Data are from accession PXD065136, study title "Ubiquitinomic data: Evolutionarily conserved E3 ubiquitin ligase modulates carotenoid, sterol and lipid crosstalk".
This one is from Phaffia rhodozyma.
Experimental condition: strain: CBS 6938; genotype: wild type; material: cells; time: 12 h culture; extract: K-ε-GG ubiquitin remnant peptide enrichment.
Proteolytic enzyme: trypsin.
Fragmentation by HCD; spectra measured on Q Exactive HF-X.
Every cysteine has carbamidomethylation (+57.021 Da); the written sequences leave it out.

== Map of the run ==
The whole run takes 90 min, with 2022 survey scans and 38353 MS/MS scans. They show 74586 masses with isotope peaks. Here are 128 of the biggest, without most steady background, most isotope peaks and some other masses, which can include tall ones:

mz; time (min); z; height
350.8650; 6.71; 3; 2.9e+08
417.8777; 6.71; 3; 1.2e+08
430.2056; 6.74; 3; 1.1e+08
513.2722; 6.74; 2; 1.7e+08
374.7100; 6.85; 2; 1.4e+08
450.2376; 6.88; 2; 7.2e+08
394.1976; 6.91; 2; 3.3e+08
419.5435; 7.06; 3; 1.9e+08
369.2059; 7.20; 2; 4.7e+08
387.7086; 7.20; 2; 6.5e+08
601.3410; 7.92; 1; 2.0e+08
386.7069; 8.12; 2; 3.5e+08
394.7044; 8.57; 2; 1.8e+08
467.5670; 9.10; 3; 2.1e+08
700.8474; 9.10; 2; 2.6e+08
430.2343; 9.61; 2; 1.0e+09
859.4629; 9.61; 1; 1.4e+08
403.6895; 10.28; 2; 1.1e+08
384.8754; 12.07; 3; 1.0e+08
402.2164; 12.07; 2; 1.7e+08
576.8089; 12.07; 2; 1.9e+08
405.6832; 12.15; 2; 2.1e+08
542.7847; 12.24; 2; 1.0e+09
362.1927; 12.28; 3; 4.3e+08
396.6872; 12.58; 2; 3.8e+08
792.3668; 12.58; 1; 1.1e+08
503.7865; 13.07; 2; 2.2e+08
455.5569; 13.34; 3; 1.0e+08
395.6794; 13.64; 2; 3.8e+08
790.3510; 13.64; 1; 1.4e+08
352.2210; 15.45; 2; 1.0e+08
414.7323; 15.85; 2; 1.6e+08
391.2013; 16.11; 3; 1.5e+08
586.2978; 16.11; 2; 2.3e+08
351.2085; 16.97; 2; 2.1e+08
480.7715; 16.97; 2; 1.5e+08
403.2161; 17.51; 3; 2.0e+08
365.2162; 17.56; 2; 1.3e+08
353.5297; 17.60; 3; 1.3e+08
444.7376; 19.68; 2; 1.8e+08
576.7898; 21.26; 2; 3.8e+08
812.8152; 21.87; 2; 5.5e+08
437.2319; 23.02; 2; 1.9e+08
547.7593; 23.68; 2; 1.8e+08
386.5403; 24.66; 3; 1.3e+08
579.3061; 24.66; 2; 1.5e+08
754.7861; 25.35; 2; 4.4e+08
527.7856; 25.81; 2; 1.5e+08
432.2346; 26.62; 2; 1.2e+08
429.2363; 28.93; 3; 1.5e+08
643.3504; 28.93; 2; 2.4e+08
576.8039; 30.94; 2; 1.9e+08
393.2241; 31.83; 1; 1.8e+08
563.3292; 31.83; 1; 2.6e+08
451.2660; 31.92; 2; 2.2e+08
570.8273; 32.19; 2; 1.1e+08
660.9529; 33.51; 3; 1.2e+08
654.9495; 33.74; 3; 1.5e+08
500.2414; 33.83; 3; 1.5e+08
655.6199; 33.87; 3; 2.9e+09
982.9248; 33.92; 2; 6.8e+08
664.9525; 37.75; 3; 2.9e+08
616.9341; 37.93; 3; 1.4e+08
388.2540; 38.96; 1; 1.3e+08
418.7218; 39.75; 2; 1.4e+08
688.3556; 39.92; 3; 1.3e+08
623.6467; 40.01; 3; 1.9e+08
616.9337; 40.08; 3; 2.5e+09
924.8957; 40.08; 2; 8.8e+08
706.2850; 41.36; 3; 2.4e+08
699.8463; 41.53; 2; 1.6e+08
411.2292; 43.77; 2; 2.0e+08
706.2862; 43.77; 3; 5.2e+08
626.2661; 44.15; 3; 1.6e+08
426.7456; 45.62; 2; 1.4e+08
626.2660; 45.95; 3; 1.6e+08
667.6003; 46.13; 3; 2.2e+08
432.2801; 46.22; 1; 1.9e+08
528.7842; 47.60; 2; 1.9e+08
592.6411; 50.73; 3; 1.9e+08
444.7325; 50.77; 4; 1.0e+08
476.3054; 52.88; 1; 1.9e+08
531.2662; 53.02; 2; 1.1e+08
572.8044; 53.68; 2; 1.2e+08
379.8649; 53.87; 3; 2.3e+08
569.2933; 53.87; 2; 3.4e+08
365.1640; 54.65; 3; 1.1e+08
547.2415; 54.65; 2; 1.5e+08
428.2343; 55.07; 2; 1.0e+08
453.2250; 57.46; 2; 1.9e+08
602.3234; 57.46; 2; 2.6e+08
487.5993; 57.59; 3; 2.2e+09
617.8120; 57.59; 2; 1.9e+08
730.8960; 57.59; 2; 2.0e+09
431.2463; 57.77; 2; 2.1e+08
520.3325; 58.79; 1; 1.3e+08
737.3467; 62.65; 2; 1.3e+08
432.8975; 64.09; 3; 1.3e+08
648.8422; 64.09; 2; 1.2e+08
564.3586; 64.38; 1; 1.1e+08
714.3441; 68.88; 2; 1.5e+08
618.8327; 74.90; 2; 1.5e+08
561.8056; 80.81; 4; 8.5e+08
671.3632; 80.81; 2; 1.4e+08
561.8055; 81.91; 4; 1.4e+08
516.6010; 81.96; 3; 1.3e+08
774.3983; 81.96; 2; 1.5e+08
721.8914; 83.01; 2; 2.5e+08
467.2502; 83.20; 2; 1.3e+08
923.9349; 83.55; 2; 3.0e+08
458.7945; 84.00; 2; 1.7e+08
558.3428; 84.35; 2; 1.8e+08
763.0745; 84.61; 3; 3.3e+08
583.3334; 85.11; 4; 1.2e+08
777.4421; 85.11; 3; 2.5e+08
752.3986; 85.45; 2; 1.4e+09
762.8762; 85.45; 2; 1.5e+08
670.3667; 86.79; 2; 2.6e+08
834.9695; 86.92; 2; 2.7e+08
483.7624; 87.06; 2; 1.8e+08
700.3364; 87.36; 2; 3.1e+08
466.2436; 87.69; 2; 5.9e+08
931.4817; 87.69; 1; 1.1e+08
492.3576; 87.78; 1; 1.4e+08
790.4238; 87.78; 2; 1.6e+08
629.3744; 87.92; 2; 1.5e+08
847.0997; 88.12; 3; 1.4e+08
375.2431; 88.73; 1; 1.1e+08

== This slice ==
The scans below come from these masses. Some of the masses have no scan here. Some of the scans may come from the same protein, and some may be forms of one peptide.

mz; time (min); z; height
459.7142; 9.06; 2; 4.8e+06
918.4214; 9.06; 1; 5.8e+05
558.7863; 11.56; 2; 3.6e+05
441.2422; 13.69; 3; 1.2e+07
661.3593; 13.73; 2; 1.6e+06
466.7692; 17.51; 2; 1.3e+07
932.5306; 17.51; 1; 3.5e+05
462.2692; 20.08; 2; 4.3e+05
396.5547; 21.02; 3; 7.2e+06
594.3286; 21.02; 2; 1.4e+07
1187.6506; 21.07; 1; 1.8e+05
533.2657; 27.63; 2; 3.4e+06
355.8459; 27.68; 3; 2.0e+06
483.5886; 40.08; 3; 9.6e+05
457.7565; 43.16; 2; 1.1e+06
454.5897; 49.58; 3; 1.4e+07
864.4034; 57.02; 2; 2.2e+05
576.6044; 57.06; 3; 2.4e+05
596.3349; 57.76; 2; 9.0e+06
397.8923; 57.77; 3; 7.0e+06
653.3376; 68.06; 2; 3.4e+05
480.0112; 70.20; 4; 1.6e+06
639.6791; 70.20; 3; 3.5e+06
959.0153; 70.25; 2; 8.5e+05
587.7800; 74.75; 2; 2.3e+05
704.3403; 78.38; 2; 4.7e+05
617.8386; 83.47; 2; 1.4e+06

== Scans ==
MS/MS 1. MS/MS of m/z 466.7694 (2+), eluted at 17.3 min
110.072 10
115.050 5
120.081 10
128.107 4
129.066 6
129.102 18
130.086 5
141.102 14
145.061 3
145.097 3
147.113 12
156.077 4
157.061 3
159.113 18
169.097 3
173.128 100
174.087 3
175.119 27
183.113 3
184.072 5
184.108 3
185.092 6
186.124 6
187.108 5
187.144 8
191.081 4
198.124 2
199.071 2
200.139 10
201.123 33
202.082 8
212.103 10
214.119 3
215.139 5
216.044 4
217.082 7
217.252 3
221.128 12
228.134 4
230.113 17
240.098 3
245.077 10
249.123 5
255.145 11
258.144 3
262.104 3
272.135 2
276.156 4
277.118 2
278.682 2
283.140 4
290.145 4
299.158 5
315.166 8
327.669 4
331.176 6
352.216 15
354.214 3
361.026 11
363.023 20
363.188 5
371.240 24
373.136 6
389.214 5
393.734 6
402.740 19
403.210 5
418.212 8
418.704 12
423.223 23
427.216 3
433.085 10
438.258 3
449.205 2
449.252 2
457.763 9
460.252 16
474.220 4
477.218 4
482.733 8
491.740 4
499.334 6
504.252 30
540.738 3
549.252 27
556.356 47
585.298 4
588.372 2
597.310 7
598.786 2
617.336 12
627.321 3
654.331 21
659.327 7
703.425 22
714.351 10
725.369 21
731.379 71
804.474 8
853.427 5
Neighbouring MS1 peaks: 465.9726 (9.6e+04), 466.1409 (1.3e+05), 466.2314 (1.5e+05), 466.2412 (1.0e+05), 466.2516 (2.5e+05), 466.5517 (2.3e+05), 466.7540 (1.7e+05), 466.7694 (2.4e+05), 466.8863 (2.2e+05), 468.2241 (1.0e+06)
Top candidate: GATFGKPVR
ID confidence: near certain
Could also be: none found
Peak annotations: y_5 at 556.36, y_1 at 175.12, y_3 at 371.24, y_6 at 703.43, y_7(2+) at 402.74, b_3 at 230.11, y_6(2+) at 352.22, immonium F at 120.08, b_3-H2O at 212.10, prec-H2O(2+) at 457.76, y_7 at 804.47, b_2 at 129.07, y_7-H2O(2+) at 393.73, y_4 at 499.33, y_8(2+) at 438.26, y_3-NH3 at 354.21, y_5(2+) at 278.68
Another precursor seems to contribute: TVNITNNR, charge 2, m/z 466.25; its peaks: b_2 at 201.12, b_3 at 315.17, y_4 at 504.25, y_5 at 617.34, y_6 at 731.38

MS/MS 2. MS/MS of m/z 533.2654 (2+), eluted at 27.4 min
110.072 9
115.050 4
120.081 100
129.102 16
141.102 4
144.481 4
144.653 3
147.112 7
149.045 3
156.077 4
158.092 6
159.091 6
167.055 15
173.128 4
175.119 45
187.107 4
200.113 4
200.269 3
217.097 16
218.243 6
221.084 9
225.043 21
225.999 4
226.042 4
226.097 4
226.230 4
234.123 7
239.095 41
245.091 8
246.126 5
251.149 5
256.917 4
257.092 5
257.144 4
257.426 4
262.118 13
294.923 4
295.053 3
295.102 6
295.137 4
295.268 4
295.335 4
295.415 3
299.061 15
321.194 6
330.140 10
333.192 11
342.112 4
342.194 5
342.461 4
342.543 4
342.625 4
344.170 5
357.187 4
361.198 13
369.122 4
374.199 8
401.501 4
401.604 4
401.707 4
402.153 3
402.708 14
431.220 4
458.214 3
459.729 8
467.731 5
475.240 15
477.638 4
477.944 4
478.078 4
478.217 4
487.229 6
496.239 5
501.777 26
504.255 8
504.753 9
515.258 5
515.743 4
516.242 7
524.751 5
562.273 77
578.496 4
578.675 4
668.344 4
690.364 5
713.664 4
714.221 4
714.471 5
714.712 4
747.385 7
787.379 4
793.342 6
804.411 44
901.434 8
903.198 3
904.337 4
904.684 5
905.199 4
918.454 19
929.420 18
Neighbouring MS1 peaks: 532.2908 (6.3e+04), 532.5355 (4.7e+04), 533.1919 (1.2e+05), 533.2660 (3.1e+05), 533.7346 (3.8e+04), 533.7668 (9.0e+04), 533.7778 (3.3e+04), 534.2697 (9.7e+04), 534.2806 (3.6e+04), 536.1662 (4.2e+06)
Top candidate: FNK[GG]SNWR
ID confidence: near certain
Could also be: none found
Peak annotations: immonium F at 120.08, y_4 at 562.27, y_1 at 175.12, y_5 at 804.41, y_6 at 918.45, y_3 at 475.24, y_5(2+) at 402.71, y_2 at 361.20, b_2 at 262.12, y_6-NH3 at 901.43, b_3 at 504.26, y_6(2+) at 459.73, b_2-NH3 at 245.09, a_2 at 234.12, y_1-NH3 at 158.09, b_3-NH3 at 487.23, immonium W at 159.09, y_2-NH3 at 344.17, prec-NH3(2+) at 524.75, int NK[GG] at 357.19, y_5-NH3 at 787.38, y_3-NH3 at 458.21

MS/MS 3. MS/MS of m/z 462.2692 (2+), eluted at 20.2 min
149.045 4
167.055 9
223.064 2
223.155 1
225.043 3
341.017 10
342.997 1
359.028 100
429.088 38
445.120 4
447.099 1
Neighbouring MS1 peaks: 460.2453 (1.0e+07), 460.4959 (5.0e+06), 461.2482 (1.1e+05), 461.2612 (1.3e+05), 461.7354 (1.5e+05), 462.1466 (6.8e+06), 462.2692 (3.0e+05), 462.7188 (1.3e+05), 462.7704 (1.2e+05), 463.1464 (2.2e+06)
Top candidate: HITPTGIGK
ID confidence: toss-up
Could also be: none found
Peak annotations: a_2 at 223.16

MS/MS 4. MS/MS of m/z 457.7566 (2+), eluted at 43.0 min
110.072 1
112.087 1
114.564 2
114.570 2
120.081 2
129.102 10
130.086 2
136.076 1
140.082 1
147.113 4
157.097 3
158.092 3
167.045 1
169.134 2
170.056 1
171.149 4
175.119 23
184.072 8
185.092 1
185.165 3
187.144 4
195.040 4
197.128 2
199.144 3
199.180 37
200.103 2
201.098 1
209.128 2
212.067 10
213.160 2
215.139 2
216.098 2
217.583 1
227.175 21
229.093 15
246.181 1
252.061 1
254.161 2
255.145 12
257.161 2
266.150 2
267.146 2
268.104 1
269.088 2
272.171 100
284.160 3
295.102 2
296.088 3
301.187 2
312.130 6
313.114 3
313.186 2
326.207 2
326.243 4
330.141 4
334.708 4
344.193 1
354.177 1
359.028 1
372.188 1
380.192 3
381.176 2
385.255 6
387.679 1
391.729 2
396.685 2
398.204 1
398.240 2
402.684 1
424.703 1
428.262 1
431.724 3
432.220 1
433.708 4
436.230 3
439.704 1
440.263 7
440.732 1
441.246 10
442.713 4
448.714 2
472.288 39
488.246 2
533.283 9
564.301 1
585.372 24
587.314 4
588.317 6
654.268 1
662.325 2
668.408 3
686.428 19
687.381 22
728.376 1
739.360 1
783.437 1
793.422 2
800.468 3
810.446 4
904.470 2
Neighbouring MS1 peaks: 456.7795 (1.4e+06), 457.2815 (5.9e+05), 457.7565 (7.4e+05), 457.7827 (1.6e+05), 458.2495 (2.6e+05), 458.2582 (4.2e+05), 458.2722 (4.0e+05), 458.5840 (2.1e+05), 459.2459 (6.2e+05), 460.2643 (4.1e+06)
Top candidate: NNTLSLPR
ID confidence: near certain
Could also be: none found
Peak annotations: y_2 at 272.17, y_4 at 472.29, y_5 at 585.37, y_1 at 175.12, b_2 at 229.09, y_2-NH3 at 255.15, b_2-NH3 at 212.07, b_3-H2O at 312.13, y_3 at 385.26, int TL-CO at 187.14, b_3 at 330.14, y_6-H2O(2+) at 334.71, b_3-NH3 at 313.11, y_7 at 800.47, y_6-H2O at 668.41, y_1-NH3 at 158.09, y_2-H2O at 254.16, y_7-H2O(2+) at 391.73, int TL-H2O at 197.13, int NT at 216.10, int TL at 215.14, a_2 at 201.10, y_7-NH3 at 783.44, immonium R-NH3 at 112.09

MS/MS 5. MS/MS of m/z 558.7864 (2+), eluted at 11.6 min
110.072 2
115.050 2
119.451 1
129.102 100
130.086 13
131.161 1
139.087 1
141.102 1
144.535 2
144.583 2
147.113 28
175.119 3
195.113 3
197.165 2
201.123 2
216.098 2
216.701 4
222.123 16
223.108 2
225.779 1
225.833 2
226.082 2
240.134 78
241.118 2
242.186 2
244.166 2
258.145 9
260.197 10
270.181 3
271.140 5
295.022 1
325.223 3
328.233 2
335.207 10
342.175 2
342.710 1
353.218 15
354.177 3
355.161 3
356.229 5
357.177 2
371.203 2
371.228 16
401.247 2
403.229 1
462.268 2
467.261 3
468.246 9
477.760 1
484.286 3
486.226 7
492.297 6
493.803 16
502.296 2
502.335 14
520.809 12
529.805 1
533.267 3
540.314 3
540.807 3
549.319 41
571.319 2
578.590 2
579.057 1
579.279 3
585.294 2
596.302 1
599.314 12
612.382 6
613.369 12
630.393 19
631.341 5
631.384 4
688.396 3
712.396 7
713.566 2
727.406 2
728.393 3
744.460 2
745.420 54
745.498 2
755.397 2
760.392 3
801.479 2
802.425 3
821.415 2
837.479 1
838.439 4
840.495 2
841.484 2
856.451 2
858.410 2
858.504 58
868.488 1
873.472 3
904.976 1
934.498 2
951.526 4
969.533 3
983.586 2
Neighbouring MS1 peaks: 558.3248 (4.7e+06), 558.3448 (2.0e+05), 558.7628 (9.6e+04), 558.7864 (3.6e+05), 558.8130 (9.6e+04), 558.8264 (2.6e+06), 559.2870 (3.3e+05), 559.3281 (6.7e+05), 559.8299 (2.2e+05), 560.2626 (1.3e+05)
Top candidate: NEK[GG]EVVER
ID confidence: very likely
Could also be: none found
Peak annotations: b_3 at 486.23, y_5 at 631.34, y_1 at 175.12, y_4-H2O at 484.29, y_6 at 873.47, y_4 at 502.30, y_6-NH3 at 856.45, a_2 at 216.10, b_2-H2O at 226.08, y_3 at 403.23

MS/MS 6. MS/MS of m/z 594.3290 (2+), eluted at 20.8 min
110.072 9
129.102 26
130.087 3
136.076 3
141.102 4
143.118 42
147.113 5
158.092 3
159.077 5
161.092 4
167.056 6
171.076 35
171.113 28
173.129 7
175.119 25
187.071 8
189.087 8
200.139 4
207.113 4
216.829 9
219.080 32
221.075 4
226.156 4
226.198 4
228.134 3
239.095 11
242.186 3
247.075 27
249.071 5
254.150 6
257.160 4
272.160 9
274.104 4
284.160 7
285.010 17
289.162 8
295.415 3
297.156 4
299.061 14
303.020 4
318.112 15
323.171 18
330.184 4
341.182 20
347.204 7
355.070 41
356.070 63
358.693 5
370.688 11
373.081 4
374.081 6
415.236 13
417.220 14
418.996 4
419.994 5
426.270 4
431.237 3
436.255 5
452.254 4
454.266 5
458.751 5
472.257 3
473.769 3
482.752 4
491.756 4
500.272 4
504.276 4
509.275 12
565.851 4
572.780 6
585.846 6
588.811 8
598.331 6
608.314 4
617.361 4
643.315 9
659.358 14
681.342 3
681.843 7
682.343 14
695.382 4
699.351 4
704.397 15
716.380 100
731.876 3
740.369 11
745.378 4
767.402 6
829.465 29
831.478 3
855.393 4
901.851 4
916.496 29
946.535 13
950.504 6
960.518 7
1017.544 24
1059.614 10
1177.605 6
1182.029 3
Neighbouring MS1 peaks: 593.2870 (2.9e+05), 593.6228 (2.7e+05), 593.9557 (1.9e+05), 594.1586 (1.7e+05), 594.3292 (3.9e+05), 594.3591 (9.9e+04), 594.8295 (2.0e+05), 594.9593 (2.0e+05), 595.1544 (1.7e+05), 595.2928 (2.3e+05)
Top candidate: GLTSIGK[GG]QNR
ID confidence: near certain
Could also be: none found
Peak annotations: y_5 at 716.38, a_2 at 143.12, y_7 at 916.50, y_6 at 829.47, b_2 at 171.11, y_1 at 175.12, y_8 at 1017.54, b_4-H2O at 341.18, y_3 at 417.22, y_4 at 659.36, y_6(2+) at 415.24, y_8(2+) at 509.28, b_3 at 272.16, y_2 at 289.16, b_3-H2O at 254.15, y_7(2+) at 458.75, b_5-H2O at 454.27, y_5(2+) at 358.69, y_8-H2O(2+) at 500.27, y_5-NH3 at 699.35, y_1-NH3 at 158.09

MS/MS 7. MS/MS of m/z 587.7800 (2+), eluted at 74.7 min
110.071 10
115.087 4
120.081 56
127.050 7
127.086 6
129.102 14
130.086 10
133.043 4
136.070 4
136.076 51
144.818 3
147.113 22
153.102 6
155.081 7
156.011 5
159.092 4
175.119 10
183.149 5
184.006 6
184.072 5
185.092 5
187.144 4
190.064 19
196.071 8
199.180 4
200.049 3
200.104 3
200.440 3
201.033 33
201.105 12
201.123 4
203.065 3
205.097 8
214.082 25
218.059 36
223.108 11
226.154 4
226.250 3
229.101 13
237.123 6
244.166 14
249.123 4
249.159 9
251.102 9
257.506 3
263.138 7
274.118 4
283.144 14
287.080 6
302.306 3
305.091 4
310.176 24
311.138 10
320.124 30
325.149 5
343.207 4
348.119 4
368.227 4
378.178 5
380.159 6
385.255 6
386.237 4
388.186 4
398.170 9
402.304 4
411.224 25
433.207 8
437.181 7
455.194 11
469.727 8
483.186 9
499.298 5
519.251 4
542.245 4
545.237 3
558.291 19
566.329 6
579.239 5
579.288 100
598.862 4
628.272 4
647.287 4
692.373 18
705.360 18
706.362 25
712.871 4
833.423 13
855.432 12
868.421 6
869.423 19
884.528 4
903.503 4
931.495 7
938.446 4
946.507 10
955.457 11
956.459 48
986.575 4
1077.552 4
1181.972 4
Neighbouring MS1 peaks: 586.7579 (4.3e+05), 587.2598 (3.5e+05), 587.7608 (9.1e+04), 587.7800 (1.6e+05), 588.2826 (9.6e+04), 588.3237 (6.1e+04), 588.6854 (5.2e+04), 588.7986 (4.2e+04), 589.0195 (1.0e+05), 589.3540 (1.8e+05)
Top candidate: GDFYIPSYGR
ID confidence: very likely
Could also be: none found
Peak annotations: y_5 at 579.29, immonium F at 120.08, immonium Y at 136.08, b_3 at 320.12, y_6 at 692.37, y_7 at 855.43, a_4 at 455.19, y_1 at 175.12, b_4 at 483.19, y_3-NH3 at 378.18
Another precursor seems to contribute: GCSYFFTYK, charge 2, m/z 586.76; its peaks: y_1 at 147.11, b_2 at 218.06, b_3 at 305.09, y_2 at 310.18, y_3 at 411.22, y_4 at 558.29, y_5 at 705.36, y_6 at 868.42, y_7 at 955.46

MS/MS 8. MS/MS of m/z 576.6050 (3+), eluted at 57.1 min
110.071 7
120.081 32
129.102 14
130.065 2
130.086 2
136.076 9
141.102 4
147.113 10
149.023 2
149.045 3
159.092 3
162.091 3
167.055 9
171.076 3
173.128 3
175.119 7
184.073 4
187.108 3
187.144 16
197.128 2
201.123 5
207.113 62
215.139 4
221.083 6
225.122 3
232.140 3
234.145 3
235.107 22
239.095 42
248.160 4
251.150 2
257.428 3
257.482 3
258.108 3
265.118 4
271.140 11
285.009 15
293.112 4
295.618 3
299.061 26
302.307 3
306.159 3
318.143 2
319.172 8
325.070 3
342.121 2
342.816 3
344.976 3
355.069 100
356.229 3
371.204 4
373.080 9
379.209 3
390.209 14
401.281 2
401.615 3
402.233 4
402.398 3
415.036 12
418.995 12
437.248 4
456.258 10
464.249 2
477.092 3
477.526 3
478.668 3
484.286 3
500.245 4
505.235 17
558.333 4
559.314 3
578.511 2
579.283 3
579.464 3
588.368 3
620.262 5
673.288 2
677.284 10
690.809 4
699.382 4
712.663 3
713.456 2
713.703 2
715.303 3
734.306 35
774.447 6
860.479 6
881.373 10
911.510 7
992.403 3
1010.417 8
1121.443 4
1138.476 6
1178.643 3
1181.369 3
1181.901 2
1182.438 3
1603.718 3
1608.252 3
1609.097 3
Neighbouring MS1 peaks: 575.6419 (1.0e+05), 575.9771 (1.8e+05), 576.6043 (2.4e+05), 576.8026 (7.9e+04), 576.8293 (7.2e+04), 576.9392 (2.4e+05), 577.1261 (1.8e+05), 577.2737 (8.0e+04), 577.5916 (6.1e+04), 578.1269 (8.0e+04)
Top candidate: SFLK[GG]QEFGGDDASGR
ID confidence: near certain
Could also be: none found
Peak annotations: a_2 at 207.11, y_8 at 734.31, immonium F at 120.08, b_2 at 235.11, y_5 at 505.24, y_4 at 390.21, y_9 at 881.37, y_7 at 677.28, y_10 at 1010.42, y_3 at 319.17, y_1 at 175.12, y_11 at 1138.48, y_6 at 620.26, y_12(2+) at 690.81, y_11-NH3 at 1121.44, int K[GG]QE at 500.25, int LK[GG]Q at 484.29, y_2 at 232.14, y_10-H2O at 992.40

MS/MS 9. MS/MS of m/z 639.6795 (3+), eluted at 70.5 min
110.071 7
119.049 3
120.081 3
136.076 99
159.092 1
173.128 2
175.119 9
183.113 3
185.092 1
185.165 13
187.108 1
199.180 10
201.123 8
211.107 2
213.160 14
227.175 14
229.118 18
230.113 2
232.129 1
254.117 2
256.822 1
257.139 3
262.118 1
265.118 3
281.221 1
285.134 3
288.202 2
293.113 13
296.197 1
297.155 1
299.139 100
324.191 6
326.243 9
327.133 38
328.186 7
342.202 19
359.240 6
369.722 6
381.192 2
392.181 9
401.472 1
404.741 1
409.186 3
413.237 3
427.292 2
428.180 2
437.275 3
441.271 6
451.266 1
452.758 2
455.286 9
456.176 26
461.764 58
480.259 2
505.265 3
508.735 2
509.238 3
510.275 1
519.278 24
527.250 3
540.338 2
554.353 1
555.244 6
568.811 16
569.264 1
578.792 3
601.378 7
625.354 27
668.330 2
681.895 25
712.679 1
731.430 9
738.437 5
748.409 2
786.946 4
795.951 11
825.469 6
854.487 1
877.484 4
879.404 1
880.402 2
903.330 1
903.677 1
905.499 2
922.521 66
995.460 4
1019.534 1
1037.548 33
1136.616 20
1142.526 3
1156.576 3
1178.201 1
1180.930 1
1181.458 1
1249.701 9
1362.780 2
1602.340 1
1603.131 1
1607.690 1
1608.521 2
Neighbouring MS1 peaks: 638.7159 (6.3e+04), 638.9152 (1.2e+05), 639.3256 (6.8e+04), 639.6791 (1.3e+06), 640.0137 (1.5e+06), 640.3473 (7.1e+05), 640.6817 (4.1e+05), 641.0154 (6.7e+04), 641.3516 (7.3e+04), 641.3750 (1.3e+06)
Top candidate: YYEVILVDPSHK[GG]AIR
ID confidence: near certain
Could also be: none found
Peak annotations: a_2 at 299.14, immonium Y at 136.08, y_7 at 922.52, y_7(2+) at 461.76, b_2 at 327.13, y_8 at 1037.55, y_10(2+) at 625.35, b_3 at 456.18, y_11(2+) at 681.90, y_8(2+) at 519.28, y_9 at 1136.62, int EVI at 342.20, int EV at 229.12, y_9(2+) at 568.81, int VI at 213.16, int IL at 227.18, int YE at 293.11, int VI-CO at 185.17, y_13(2+) at 795.95, int IL-CO at 199.18, y_1 at 175.12, y_12(2+) at 731.43, int EVIL at 455.29, int VIL at 326.24, int YEV at 392.18, y_10 at 1249.70, int EV-CO at 201.12, int LVD at 328.19, y_4 at 601.38, immonium H at 110.07, int ILVD at 441.27, b_4 at 555.24, int EVI-H2O at 324.19, y_5(2+) at 369.72, y_3 at 359.24, y_6 at 825.47, y_5 at 738.44, y_14(2+) at 877.48, y_13-H2O(2+) at 786.95, y_6(2+) at 413.24, int YEVI at 505.27, int YE-CO at 265.12, a_4 at 527.25, y_2 at 288.20, y_7-NH3 at 905.50, y_7-H2O(2+) at 452.76, b_5 at 668.33, int EV-H2O at 211.11, y_11 at 1362.78, a_3 at 428.18, int PSHK[GG]AI at 748.41, int PS at 185.09, y_8-H2O at 1019.53, y_8-H2O(2+) at 510.28

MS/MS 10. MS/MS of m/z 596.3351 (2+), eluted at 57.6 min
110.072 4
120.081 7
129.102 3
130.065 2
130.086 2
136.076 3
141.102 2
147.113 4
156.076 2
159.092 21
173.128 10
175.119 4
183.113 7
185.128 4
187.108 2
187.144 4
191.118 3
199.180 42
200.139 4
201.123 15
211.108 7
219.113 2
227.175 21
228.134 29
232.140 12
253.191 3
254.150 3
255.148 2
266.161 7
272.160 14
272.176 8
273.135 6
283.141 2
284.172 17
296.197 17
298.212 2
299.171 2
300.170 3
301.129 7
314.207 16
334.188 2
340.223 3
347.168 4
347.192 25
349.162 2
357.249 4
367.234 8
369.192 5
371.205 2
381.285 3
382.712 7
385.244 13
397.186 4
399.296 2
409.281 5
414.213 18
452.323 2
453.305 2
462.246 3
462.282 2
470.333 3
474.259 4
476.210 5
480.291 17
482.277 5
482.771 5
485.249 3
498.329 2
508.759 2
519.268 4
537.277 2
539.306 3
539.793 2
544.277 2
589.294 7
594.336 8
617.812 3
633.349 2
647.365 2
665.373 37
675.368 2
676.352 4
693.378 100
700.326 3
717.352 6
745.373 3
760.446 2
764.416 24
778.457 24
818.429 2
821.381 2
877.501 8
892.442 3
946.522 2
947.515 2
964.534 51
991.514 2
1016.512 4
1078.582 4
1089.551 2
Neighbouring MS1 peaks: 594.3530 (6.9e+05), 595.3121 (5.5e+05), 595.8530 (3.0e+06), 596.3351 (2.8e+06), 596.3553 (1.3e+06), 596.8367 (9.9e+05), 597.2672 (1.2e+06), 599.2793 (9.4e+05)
Top candidate: INWIANPVHK
ID confidence: near certain
Could also be: none found
Peak annotations: y_8 at 964.53, y_6 at 665.37, b_2 at 228.13, y_7 at 778.46, immonium W at 159.09, b_3 at 414.21, y_4 at 480.29, y_2 at 284.17, y_5 at 594.34, b_2-NH3 at 211.11, y_2-H2O at 266.16, y_8(2+) at 482.77, y_1 at 147.11, y_8-NH3(2+) at 474.26, a_2 at 200.14, immonium H at 110.07, y_9 at 1078.58, b_3-NH3 at 397.19, y_1-H2O at 129.10, int NWIA at 485.25, y_1-NH3 at 130.09, int ANP at 283.14, int PVH at 334.19, int WIA at 371.21, y_9(2+) at 539.79, y_8-NH3 at 947.52, y_4-H2O at 462.28, int IAN at 299.17

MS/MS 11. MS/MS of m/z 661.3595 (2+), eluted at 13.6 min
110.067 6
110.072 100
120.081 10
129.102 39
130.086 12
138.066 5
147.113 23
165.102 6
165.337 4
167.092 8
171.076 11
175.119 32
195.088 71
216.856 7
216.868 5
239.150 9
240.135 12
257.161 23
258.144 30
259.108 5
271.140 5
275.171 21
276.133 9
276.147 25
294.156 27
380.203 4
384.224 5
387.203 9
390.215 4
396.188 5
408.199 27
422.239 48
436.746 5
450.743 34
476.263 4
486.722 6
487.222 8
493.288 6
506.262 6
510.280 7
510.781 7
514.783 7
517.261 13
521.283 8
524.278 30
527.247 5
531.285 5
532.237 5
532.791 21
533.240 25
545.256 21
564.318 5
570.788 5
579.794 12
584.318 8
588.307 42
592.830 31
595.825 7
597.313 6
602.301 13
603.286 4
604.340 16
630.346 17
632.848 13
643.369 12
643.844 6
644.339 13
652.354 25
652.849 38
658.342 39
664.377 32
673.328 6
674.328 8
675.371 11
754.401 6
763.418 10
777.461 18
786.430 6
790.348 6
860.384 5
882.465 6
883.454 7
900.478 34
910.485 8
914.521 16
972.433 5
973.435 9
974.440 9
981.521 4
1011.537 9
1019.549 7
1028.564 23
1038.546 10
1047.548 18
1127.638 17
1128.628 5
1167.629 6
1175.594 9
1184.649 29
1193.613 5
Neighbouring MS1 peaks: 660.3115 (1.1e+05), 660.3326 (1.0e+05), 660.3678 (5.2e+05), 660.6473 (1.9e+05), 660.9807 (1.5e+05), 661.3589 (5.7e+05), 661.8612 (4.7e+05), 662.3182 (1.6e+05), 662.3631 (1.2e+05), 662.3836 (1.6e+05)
Top candidate: HGVNHLK[GG]FQK
ID confidence: near certain
Could also be: none found
Peak annotations: immonium H at 110.07, b_2 at 195.09, y_3 at 422.24, b_9(2+) at 588.31, b_6 at 658.34, y_1-H2O at 129.10, prec-NH3(2+) at 652.85, b_7 at 900.48, b_7(2+) at 450.74, y_4 at 664.38, y_9(2+) at 592.83, b_8(2+) at 524.28, y_2-NH3 at 258.14, y_9 at 1184.65, b_4 at 408.20, b_3 at 294.16, b_3-H2O at 276.15, prec-H2O(2+) at 652.35, y_1 at 147.11, y_7 at 1028.56, y_2-H2O at 257.16, b_5 at 545.26, y_2 at 275.17, b_8 at 1047.55, y_5 at 777.46, a_6 at 630.35, y_8 at 1127.64, y_6 at 914.52, a_5 at 517.26, y_1-NH3 at 130.09, b_9-NH3(2+) at 579.79, immonium F at 120.08, y_7-NH3 at 1011.54, int FQ at 276.13, a_2 at 167.09, y_9-NH3(2+) at 584.32, b_7-NH3 at 883.45, y_7(2+) at 514.78, a_8 at 1019.55, int HLK[GG] at 493.29, b_7-H2O at 882.47, y_9-NH3 at 1167.63, y_8(2+) at 564.32, b_5-H2O at 527.25, int GVN at 271.14, a_4 at 380.20, int K[GG]F at 390.22

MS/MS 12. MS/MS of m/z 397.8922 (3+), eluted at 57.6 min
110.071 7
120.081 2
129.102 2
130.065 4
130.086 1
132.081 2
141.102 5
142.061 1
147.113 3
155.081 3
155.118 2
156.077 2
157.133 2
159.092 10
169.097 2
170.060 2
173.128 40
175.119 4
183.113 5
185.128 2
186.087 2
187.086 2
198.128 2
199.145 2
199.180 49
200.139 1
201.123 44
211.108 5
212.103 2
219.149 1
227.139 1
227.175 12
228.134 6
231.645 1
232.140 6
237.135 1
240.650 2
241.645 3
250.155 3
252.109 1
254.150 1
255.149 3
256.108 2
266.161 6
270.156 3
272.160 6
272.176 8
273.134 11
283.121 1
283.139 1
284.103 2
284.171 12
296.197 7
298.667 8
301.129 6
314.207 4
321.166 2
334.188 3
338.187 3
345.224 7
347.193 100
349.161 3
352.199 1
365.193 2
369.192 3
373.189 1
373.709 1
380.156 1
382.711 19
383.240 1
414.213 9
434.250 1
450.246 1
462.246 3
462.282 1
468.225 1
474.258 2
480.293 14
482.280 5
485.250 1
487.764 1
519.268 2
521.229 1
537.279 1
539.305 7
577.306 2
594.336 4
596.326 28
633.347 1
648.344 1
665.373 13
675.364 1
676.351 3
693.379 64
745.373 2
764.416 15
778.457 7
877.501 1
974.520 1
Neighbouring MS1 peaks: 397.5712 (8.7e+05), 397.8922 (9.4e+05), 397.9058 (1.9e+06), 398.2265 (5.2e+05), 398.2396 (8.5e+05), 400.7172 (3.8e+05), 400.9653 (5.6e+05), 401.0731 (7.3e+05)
The same neutral mass as scan 10, at another charge and at about the same time. The peaks in common include that scan's b_2, b_3, y_1, y_2, y_4, y_5, y_6 and y_7.
Top candidate: INWIANPVHK
ID confidence: near certain
Could also be: none found
Peak annotations: y_4 at 480.29, y_6 at 665.37, y_2 at 284.17, immonium W at 159.09, b_3 at 414.21, y_7 at 778.46, immonium H at 110.07, b_2 at 228.13, y_2-H2O at 266.16, b_2-NH3 at 211.11, y_5 at 594.34, y_1 at 147.11, y_4(2+) at 240.65, y_1-H2O at 129.10, y_8-NH3(2+) at 474.26, y_5-NH3 at 577.31, y_4-H2O at 462.28, a_2 at 200.14, y_6-NH3 at 648.34, y_1-NH3 at 130.09, y_3 at 383.24

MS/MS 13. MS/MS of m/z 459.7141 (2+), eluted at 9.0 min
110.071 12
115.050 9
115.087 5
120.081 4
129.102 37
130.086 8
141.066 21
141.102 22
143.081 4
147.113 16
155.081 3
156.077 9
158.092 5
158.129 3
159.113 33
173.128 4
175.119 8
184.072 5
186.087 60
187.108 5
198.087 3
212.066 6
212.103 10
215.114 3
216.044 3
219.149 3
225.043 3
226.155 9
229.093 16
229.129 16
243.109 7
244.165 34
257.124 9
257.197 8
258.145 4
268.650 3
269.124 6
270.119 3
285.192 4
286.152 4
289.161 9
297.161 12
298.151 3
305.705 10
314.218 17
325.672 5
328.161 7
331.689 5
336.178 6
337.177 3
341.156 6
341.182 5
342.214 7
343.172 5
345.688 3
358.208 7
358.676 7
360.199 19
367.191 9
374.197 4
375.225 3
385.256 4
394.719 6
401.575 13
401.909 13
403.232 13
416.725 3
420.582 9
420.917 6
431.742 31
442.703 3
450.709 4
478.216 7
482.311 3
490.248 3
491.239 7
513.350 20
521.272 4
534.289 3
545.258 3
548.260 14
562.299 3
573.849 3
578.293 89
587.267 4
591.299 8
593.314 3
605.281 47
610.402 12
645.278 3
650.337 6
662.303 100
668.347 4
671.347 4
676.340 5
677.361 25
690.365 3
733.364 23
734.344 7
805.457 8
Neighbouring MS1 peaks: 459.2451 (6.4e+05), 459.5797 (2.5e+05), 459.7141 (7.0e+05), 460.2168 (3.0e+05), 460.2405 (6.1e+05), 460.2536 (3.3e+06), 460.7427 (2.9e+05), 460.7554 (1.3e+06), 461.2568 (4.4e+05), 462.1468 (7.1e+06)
Top candidate: GGAAGGGMAGGR
ID confidence: near certain
Could also be: none found
Peak annotations: y_8 at 662.30, b_3 at 186.09, y_7 at 605.28, y_4 at 360.20, a_4 at 229.13, y_6 at 548.26, y_3 at 289.16, b_4 at 257.12, b_2 at 115.05, y_1 at 175.12, int AGGG at 243.11, y_5 at 491.24, a_3 at 158.09, y_4-NH3 at 343.17, prec-H2O(2+) at 450.71, y_2-NH3 at 215.11, y_8-NH3 at 645.28

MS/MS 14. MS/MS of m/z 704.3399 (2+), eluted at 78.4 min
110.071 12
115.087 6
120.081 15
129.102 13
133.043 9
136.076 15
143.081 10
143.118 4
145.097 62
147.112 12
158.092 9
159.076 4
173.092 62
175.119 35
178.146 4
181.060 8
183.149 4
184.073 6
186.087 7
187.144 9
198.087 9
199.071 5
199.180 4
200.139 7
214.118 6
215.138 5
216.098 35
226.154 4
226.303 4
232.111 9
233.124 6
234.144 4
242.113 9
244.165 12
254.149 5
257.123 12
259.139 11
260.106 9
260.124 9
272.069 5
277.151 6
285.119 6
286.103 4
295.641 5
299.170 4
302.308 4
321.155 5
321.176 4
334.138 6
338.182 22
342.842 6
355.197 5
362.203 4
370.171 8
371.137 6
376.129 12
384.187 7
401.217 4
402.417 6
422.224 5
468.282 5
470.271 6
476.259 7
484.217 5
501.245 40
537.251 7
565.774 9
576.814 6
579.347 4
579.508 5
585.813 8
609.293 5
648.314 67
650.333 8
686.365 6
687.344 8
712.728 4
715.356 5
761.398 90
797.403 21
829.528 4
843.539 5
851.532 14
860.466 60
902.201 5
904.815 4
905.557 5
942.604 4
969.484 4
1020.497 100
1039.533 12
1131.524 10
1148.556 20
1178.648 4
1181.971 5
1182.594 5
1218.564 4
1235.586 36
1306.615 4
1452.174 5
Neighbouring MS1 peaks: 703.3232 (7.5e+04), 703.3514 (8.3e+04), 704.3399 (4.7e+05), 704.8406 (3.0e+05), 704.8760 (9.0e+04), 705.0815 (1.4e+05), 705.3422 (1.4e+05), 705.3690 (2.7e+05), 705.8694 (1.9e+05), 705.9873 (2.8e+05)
Top candidate: TASQCVLFYYR
ID confidence: near certain
Could also be: none found
Peak annotations: y_7 at 1020.50, y_5 at 761.40, y_4 at 648.31, b_2 at 173.09, a_2 at 145.10, y_6 at 860.47, y_3 at 501.25, y_9 at 1235.59, y_1 at 175.12, int SQ at 216.10, y_2 at 338.18, y_8 at 1148.56, immonium Y at 136.08, immonium F at 120.08, int SQC at 376.13, y_8-NH3 at 1131.52, int CV-CO at 232.11, int SQ-H2O at 198.09, y_1-NH3 at 158.09, b_3-H2O at 242.11, int CV at 260.11, immonium C(cam) at 133.04, b_3 at 260.12, b_4-H2O at 370.17, y_3-NH3 at 484.22, y_6-NH3(2+) at 422.22, y_9-H2O(2+) at 609.29, y_2-NH3 at 321.16, int AS at 159.08, y_10 at 1306.62, y_9-NH3 at 1218.56

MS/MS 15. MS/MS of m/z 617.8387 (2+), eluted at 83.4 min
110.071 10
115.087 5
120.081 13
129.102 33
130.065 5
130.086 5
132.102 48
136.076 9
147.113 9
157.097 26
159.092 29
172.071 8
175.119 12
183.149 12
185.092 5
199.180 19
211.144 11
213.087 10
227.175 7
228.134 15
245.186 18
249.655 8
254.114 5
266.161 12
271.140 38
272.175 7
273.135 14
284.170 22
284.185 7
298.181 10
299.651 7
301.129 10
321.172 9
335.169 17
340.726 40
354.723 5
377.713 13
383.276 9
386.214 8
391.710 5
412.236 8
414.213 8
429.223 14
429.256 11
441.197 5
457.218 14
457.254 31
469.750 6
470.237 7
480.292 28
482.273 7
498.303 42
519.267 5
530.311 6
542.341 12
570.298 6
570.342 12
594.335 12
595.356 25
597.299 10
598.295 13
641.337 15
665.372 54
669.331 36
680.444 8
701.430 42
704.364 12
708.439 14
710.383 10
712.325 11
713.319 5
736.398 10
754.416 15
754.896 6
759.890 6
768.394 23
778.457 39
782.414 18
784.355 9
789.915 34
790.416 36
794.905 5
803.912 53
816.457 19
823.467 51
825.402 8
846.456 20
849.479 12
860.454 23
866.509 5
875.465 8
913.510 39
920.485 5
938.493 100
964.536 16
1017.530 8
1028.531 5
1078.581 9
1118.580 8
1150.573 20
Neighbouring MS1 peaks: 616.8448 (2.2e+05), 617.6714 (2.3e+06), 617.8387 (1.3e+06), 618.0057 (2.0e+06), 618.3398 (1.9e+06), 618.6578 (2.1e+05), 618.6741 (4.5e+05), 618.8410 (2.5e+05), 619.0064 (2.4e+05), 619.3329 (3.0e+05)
Relative to scan 10, this peptide measures about 43.01 Da heavier. Shared peaks include that scan's y_1, y_2, y_4, y_5, y_6, y_7, y_8 and y_9. Shifted by that mass: scan 10's b_2 to 271.14, b_3 to 457.22.
Top candidate: [Carbamyl]-INWIANPVHK
ID confidence: very likely
Could also be: none found
Peak annotations: y_6 at 665.37, y_7 at 778.46, b_2 at 271.14, a_1 at 129.10, immonium W at 159.09, y_4 at 480.29, b_1 at 157.10, y_2 at 284.17, y_8 at 964.54, b_5 at 641.34, b_3 at 457.22, a_3 at 429.22, y_5 at 594.34, y_2-H2O at 266.16, immonium H at 110.07, y_9 at 1078.58, y_1 at 147.11, int NWI at 414.21, b_4 at 570.30, y_1-NH3 at 130.09, b_2-NH3 at 254.11

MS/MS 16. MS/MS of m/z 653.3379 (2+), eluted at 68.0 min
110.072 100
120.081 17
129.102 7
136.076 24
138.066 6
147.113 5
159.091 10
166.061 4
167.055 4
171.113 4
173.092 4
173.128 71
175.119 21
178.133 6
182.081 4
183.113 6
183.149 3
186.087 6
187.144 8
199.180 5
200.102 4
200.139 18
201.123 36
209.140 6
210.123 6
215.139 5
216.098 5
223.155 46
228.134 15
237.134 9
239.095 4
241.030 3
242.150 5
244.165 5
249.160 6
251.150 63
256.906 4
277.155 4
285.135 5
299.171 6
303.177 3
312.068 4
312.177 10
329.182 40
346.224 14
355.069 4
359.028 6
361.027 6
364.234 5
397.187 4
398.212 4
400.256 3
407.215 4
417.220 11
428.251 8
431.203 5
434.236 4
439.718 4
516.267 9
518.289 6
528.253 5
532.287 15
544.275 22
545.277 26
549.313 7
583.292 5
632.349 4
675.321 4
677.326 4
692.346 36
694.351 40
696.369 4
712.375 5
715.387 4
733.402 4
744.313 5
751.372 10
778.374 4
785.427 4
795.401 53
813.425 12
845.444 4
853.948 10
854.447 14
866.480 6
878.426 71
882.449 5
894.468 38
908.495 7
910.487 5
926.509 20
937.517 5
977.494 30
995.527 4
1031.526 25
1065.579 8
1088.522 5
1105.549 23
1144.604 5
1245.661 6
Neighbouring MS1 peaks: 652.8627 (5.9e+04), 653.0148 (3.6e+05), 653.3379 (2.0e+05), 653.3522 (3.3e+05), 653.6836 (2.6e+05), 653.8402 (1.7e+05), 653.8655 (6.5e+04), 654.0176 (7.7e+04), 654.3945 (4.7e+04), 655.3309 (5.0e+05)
Top candidate: TVQVWFQNQR
ID confidence: near certain
Could also be: none found
Peak annotations: a_2 at 173.13, y_6 at 878.43, b_3 at 329.18, b_2 at 201.12, y_5 at 692.35, y_7 at 977.49, y_4 at 545.28, y_8 at 1105.55, y_1 at 175.12, immonium F at 120.08, y_3 at 417.22, immonium W at 159.09, b_4 at 428.25, b_2-H2O at 183.11, y_8-NH3 at 1088.52, y_6-NH3(2+) at 431.20, y_4-NH3 at 528.25, y_6(2+) at 439.72, y_5-NH3 at 675.32, y_2 at 303.18, a_4 at 400.26
Another precursor seems to contribute: HLLGQYTLHVTPYSTAR, charge 3, m/z 653.02; its peaks: b_2 at 251.15, b_3 at 364.23, y_4 at 434.24, b_5 at 549.31, y_6 at 694.35, b_6 at 712.38, y_7 at 795.40, b_7 at 813.43, y_8 at 894.47, b_8 at 926.51, y_9 at 1031.53, y_10 at 1144.60, y_11 at 1245.66

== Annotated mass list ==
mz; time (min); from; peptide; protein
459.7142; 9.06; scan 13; GGAAGGGMAGGR; C2H2-type domain-containing protein (G9JKH0)
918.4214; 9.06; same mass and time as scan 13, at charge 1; GGAAGGGMAGGR; C2H2-type domain-containing protein (G9JKH0)
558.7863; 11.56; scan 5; NEK[GG]EVVER; Histidine-specific methyltransferase, SAM-dependent (A0A0F7SKU7)
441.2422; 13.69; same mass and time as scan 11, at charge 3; HGVNHLK[GG]FQK; Ribosomal protein L15 (A0A0F7SEZ5)
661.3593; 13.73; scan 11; HGVNHLK[GG]FQK; Ribosomal protein L15 (A0A0F7SEZ5)
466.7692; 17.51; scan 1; GATFGKPVR; Ribosomal protein L15 (A0A0F7SEZ5)
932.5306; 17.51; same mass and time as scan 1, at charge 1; GATFGKPVR; Ribosomal protein L15 (A0A0F7SEZ5)
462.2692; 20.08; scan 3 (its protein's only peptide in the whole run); HITPTGIGK (uncertain); Dipeptidyl aminopeptidase (A0A0F7SJY1), if the peptide is right (rests on one peptide)
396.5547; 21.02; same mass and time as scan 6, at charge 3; GLTSIGK[GG]QNR; Ribosomal protein L15 (A0A0F7SEZ5)
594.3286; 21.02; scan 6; GLTSIGK[GG]QNR; Ribosomal protein L15 (A0A0F7SEZ5)
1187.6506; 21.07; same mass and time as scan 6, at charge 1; GLTSIGK[GG]QNR; Ribosomal protein L15 (A0A0F7SEZ5)
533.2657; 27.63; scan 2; FNK[GG]SNWR; Ribosomal protein L15 (A0A0F7SEZ5)
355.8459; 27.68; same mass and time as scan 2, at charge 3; FNK[GG]SNWR; Ribosomal protein L15 (A0A0F7SEZ5)
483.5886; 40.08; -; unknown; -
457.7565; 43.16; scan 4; NNTLSLPR; Ribosomal protein L15 (A0A0F7SEZ5)
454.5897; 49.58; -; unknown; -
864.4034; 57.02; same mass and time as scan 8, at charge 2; SFLK[GG]QEFGGDDASGR; Histidine-specific methyltransferase, SAM-dependent (A0A0F7SKU7)
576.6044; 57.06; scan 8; SFLK[GG]QEFGGDDASGR; Histidine-specific methyltransferase, SAM-dependent (A0A0F7SKU7)
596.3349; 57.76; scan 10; INWIANPVHK; Ribosomal protein L15 (A0A0F7SEZ5)
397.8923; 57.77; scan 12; INWIANPVHK; Ribosomal protein L15 (A0A0F7SEZ5)
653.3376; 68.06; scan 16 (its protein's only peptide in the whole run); TVQVWFQNQR; Transcription factor, contains HOX domain (A0A0F7SR18) (rests on one peptide)
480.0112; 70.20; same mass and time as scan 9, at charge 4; YYEVILVDPSHK[GG]AIR; Ribosomal protein L15 (A0A0F7SEZ5)
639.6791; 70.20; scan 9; YYEVILVDPSHK[GG]AIR; Ribosomal protein L15 (A0A0F7SEZ5)
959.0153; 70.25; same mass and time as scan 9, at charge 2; YYEVILVDPSHK[GG]AIR; Ribosomal protein L15 (A0A0F7SEZ5)
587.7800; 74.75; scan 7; GDFYIPSYGR; C2H2-type domain-containing protein (G9JKH0)
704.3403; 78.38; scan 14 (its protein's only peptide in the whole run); TASQCVLFYYR; Nuclear receptor coregulator SMRT/SMRTER, contains Myb-like domains (A0A0F7SSK7) (rests on one peptide)
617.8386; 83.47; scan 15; [Carbamyl]-INWIANPVHK; Ribosomal protein L15 (A0A0F7SEZ5)

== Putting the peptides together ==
- Scans 1, 2, 4, 6, 9, 10, 11, 12 and 15: 7 peptides of Ribosomal protein L15 (A0A0F7SEZ5, Phaffia rhodozyma). These scans cover residues 78-96, 129-143, 148-157, 163-172, 180-186 and 192-199 of its 201 residues.
- Scans 5 and 8: 2 peptides of Histidine-specific methyltransferase, SAM-dependent (A0A0F7SKU7, Phaffia rhodozyma). These scans cover residues 330-337 and 749-763 of its 947 residues.
- Scans 7 and 13: 2 peptides of C2H2-type domain-containing protein (G9JKH0, Phaffia rhodozyma). These scans cover residues 42-51 and 747-758 of its 809 residues.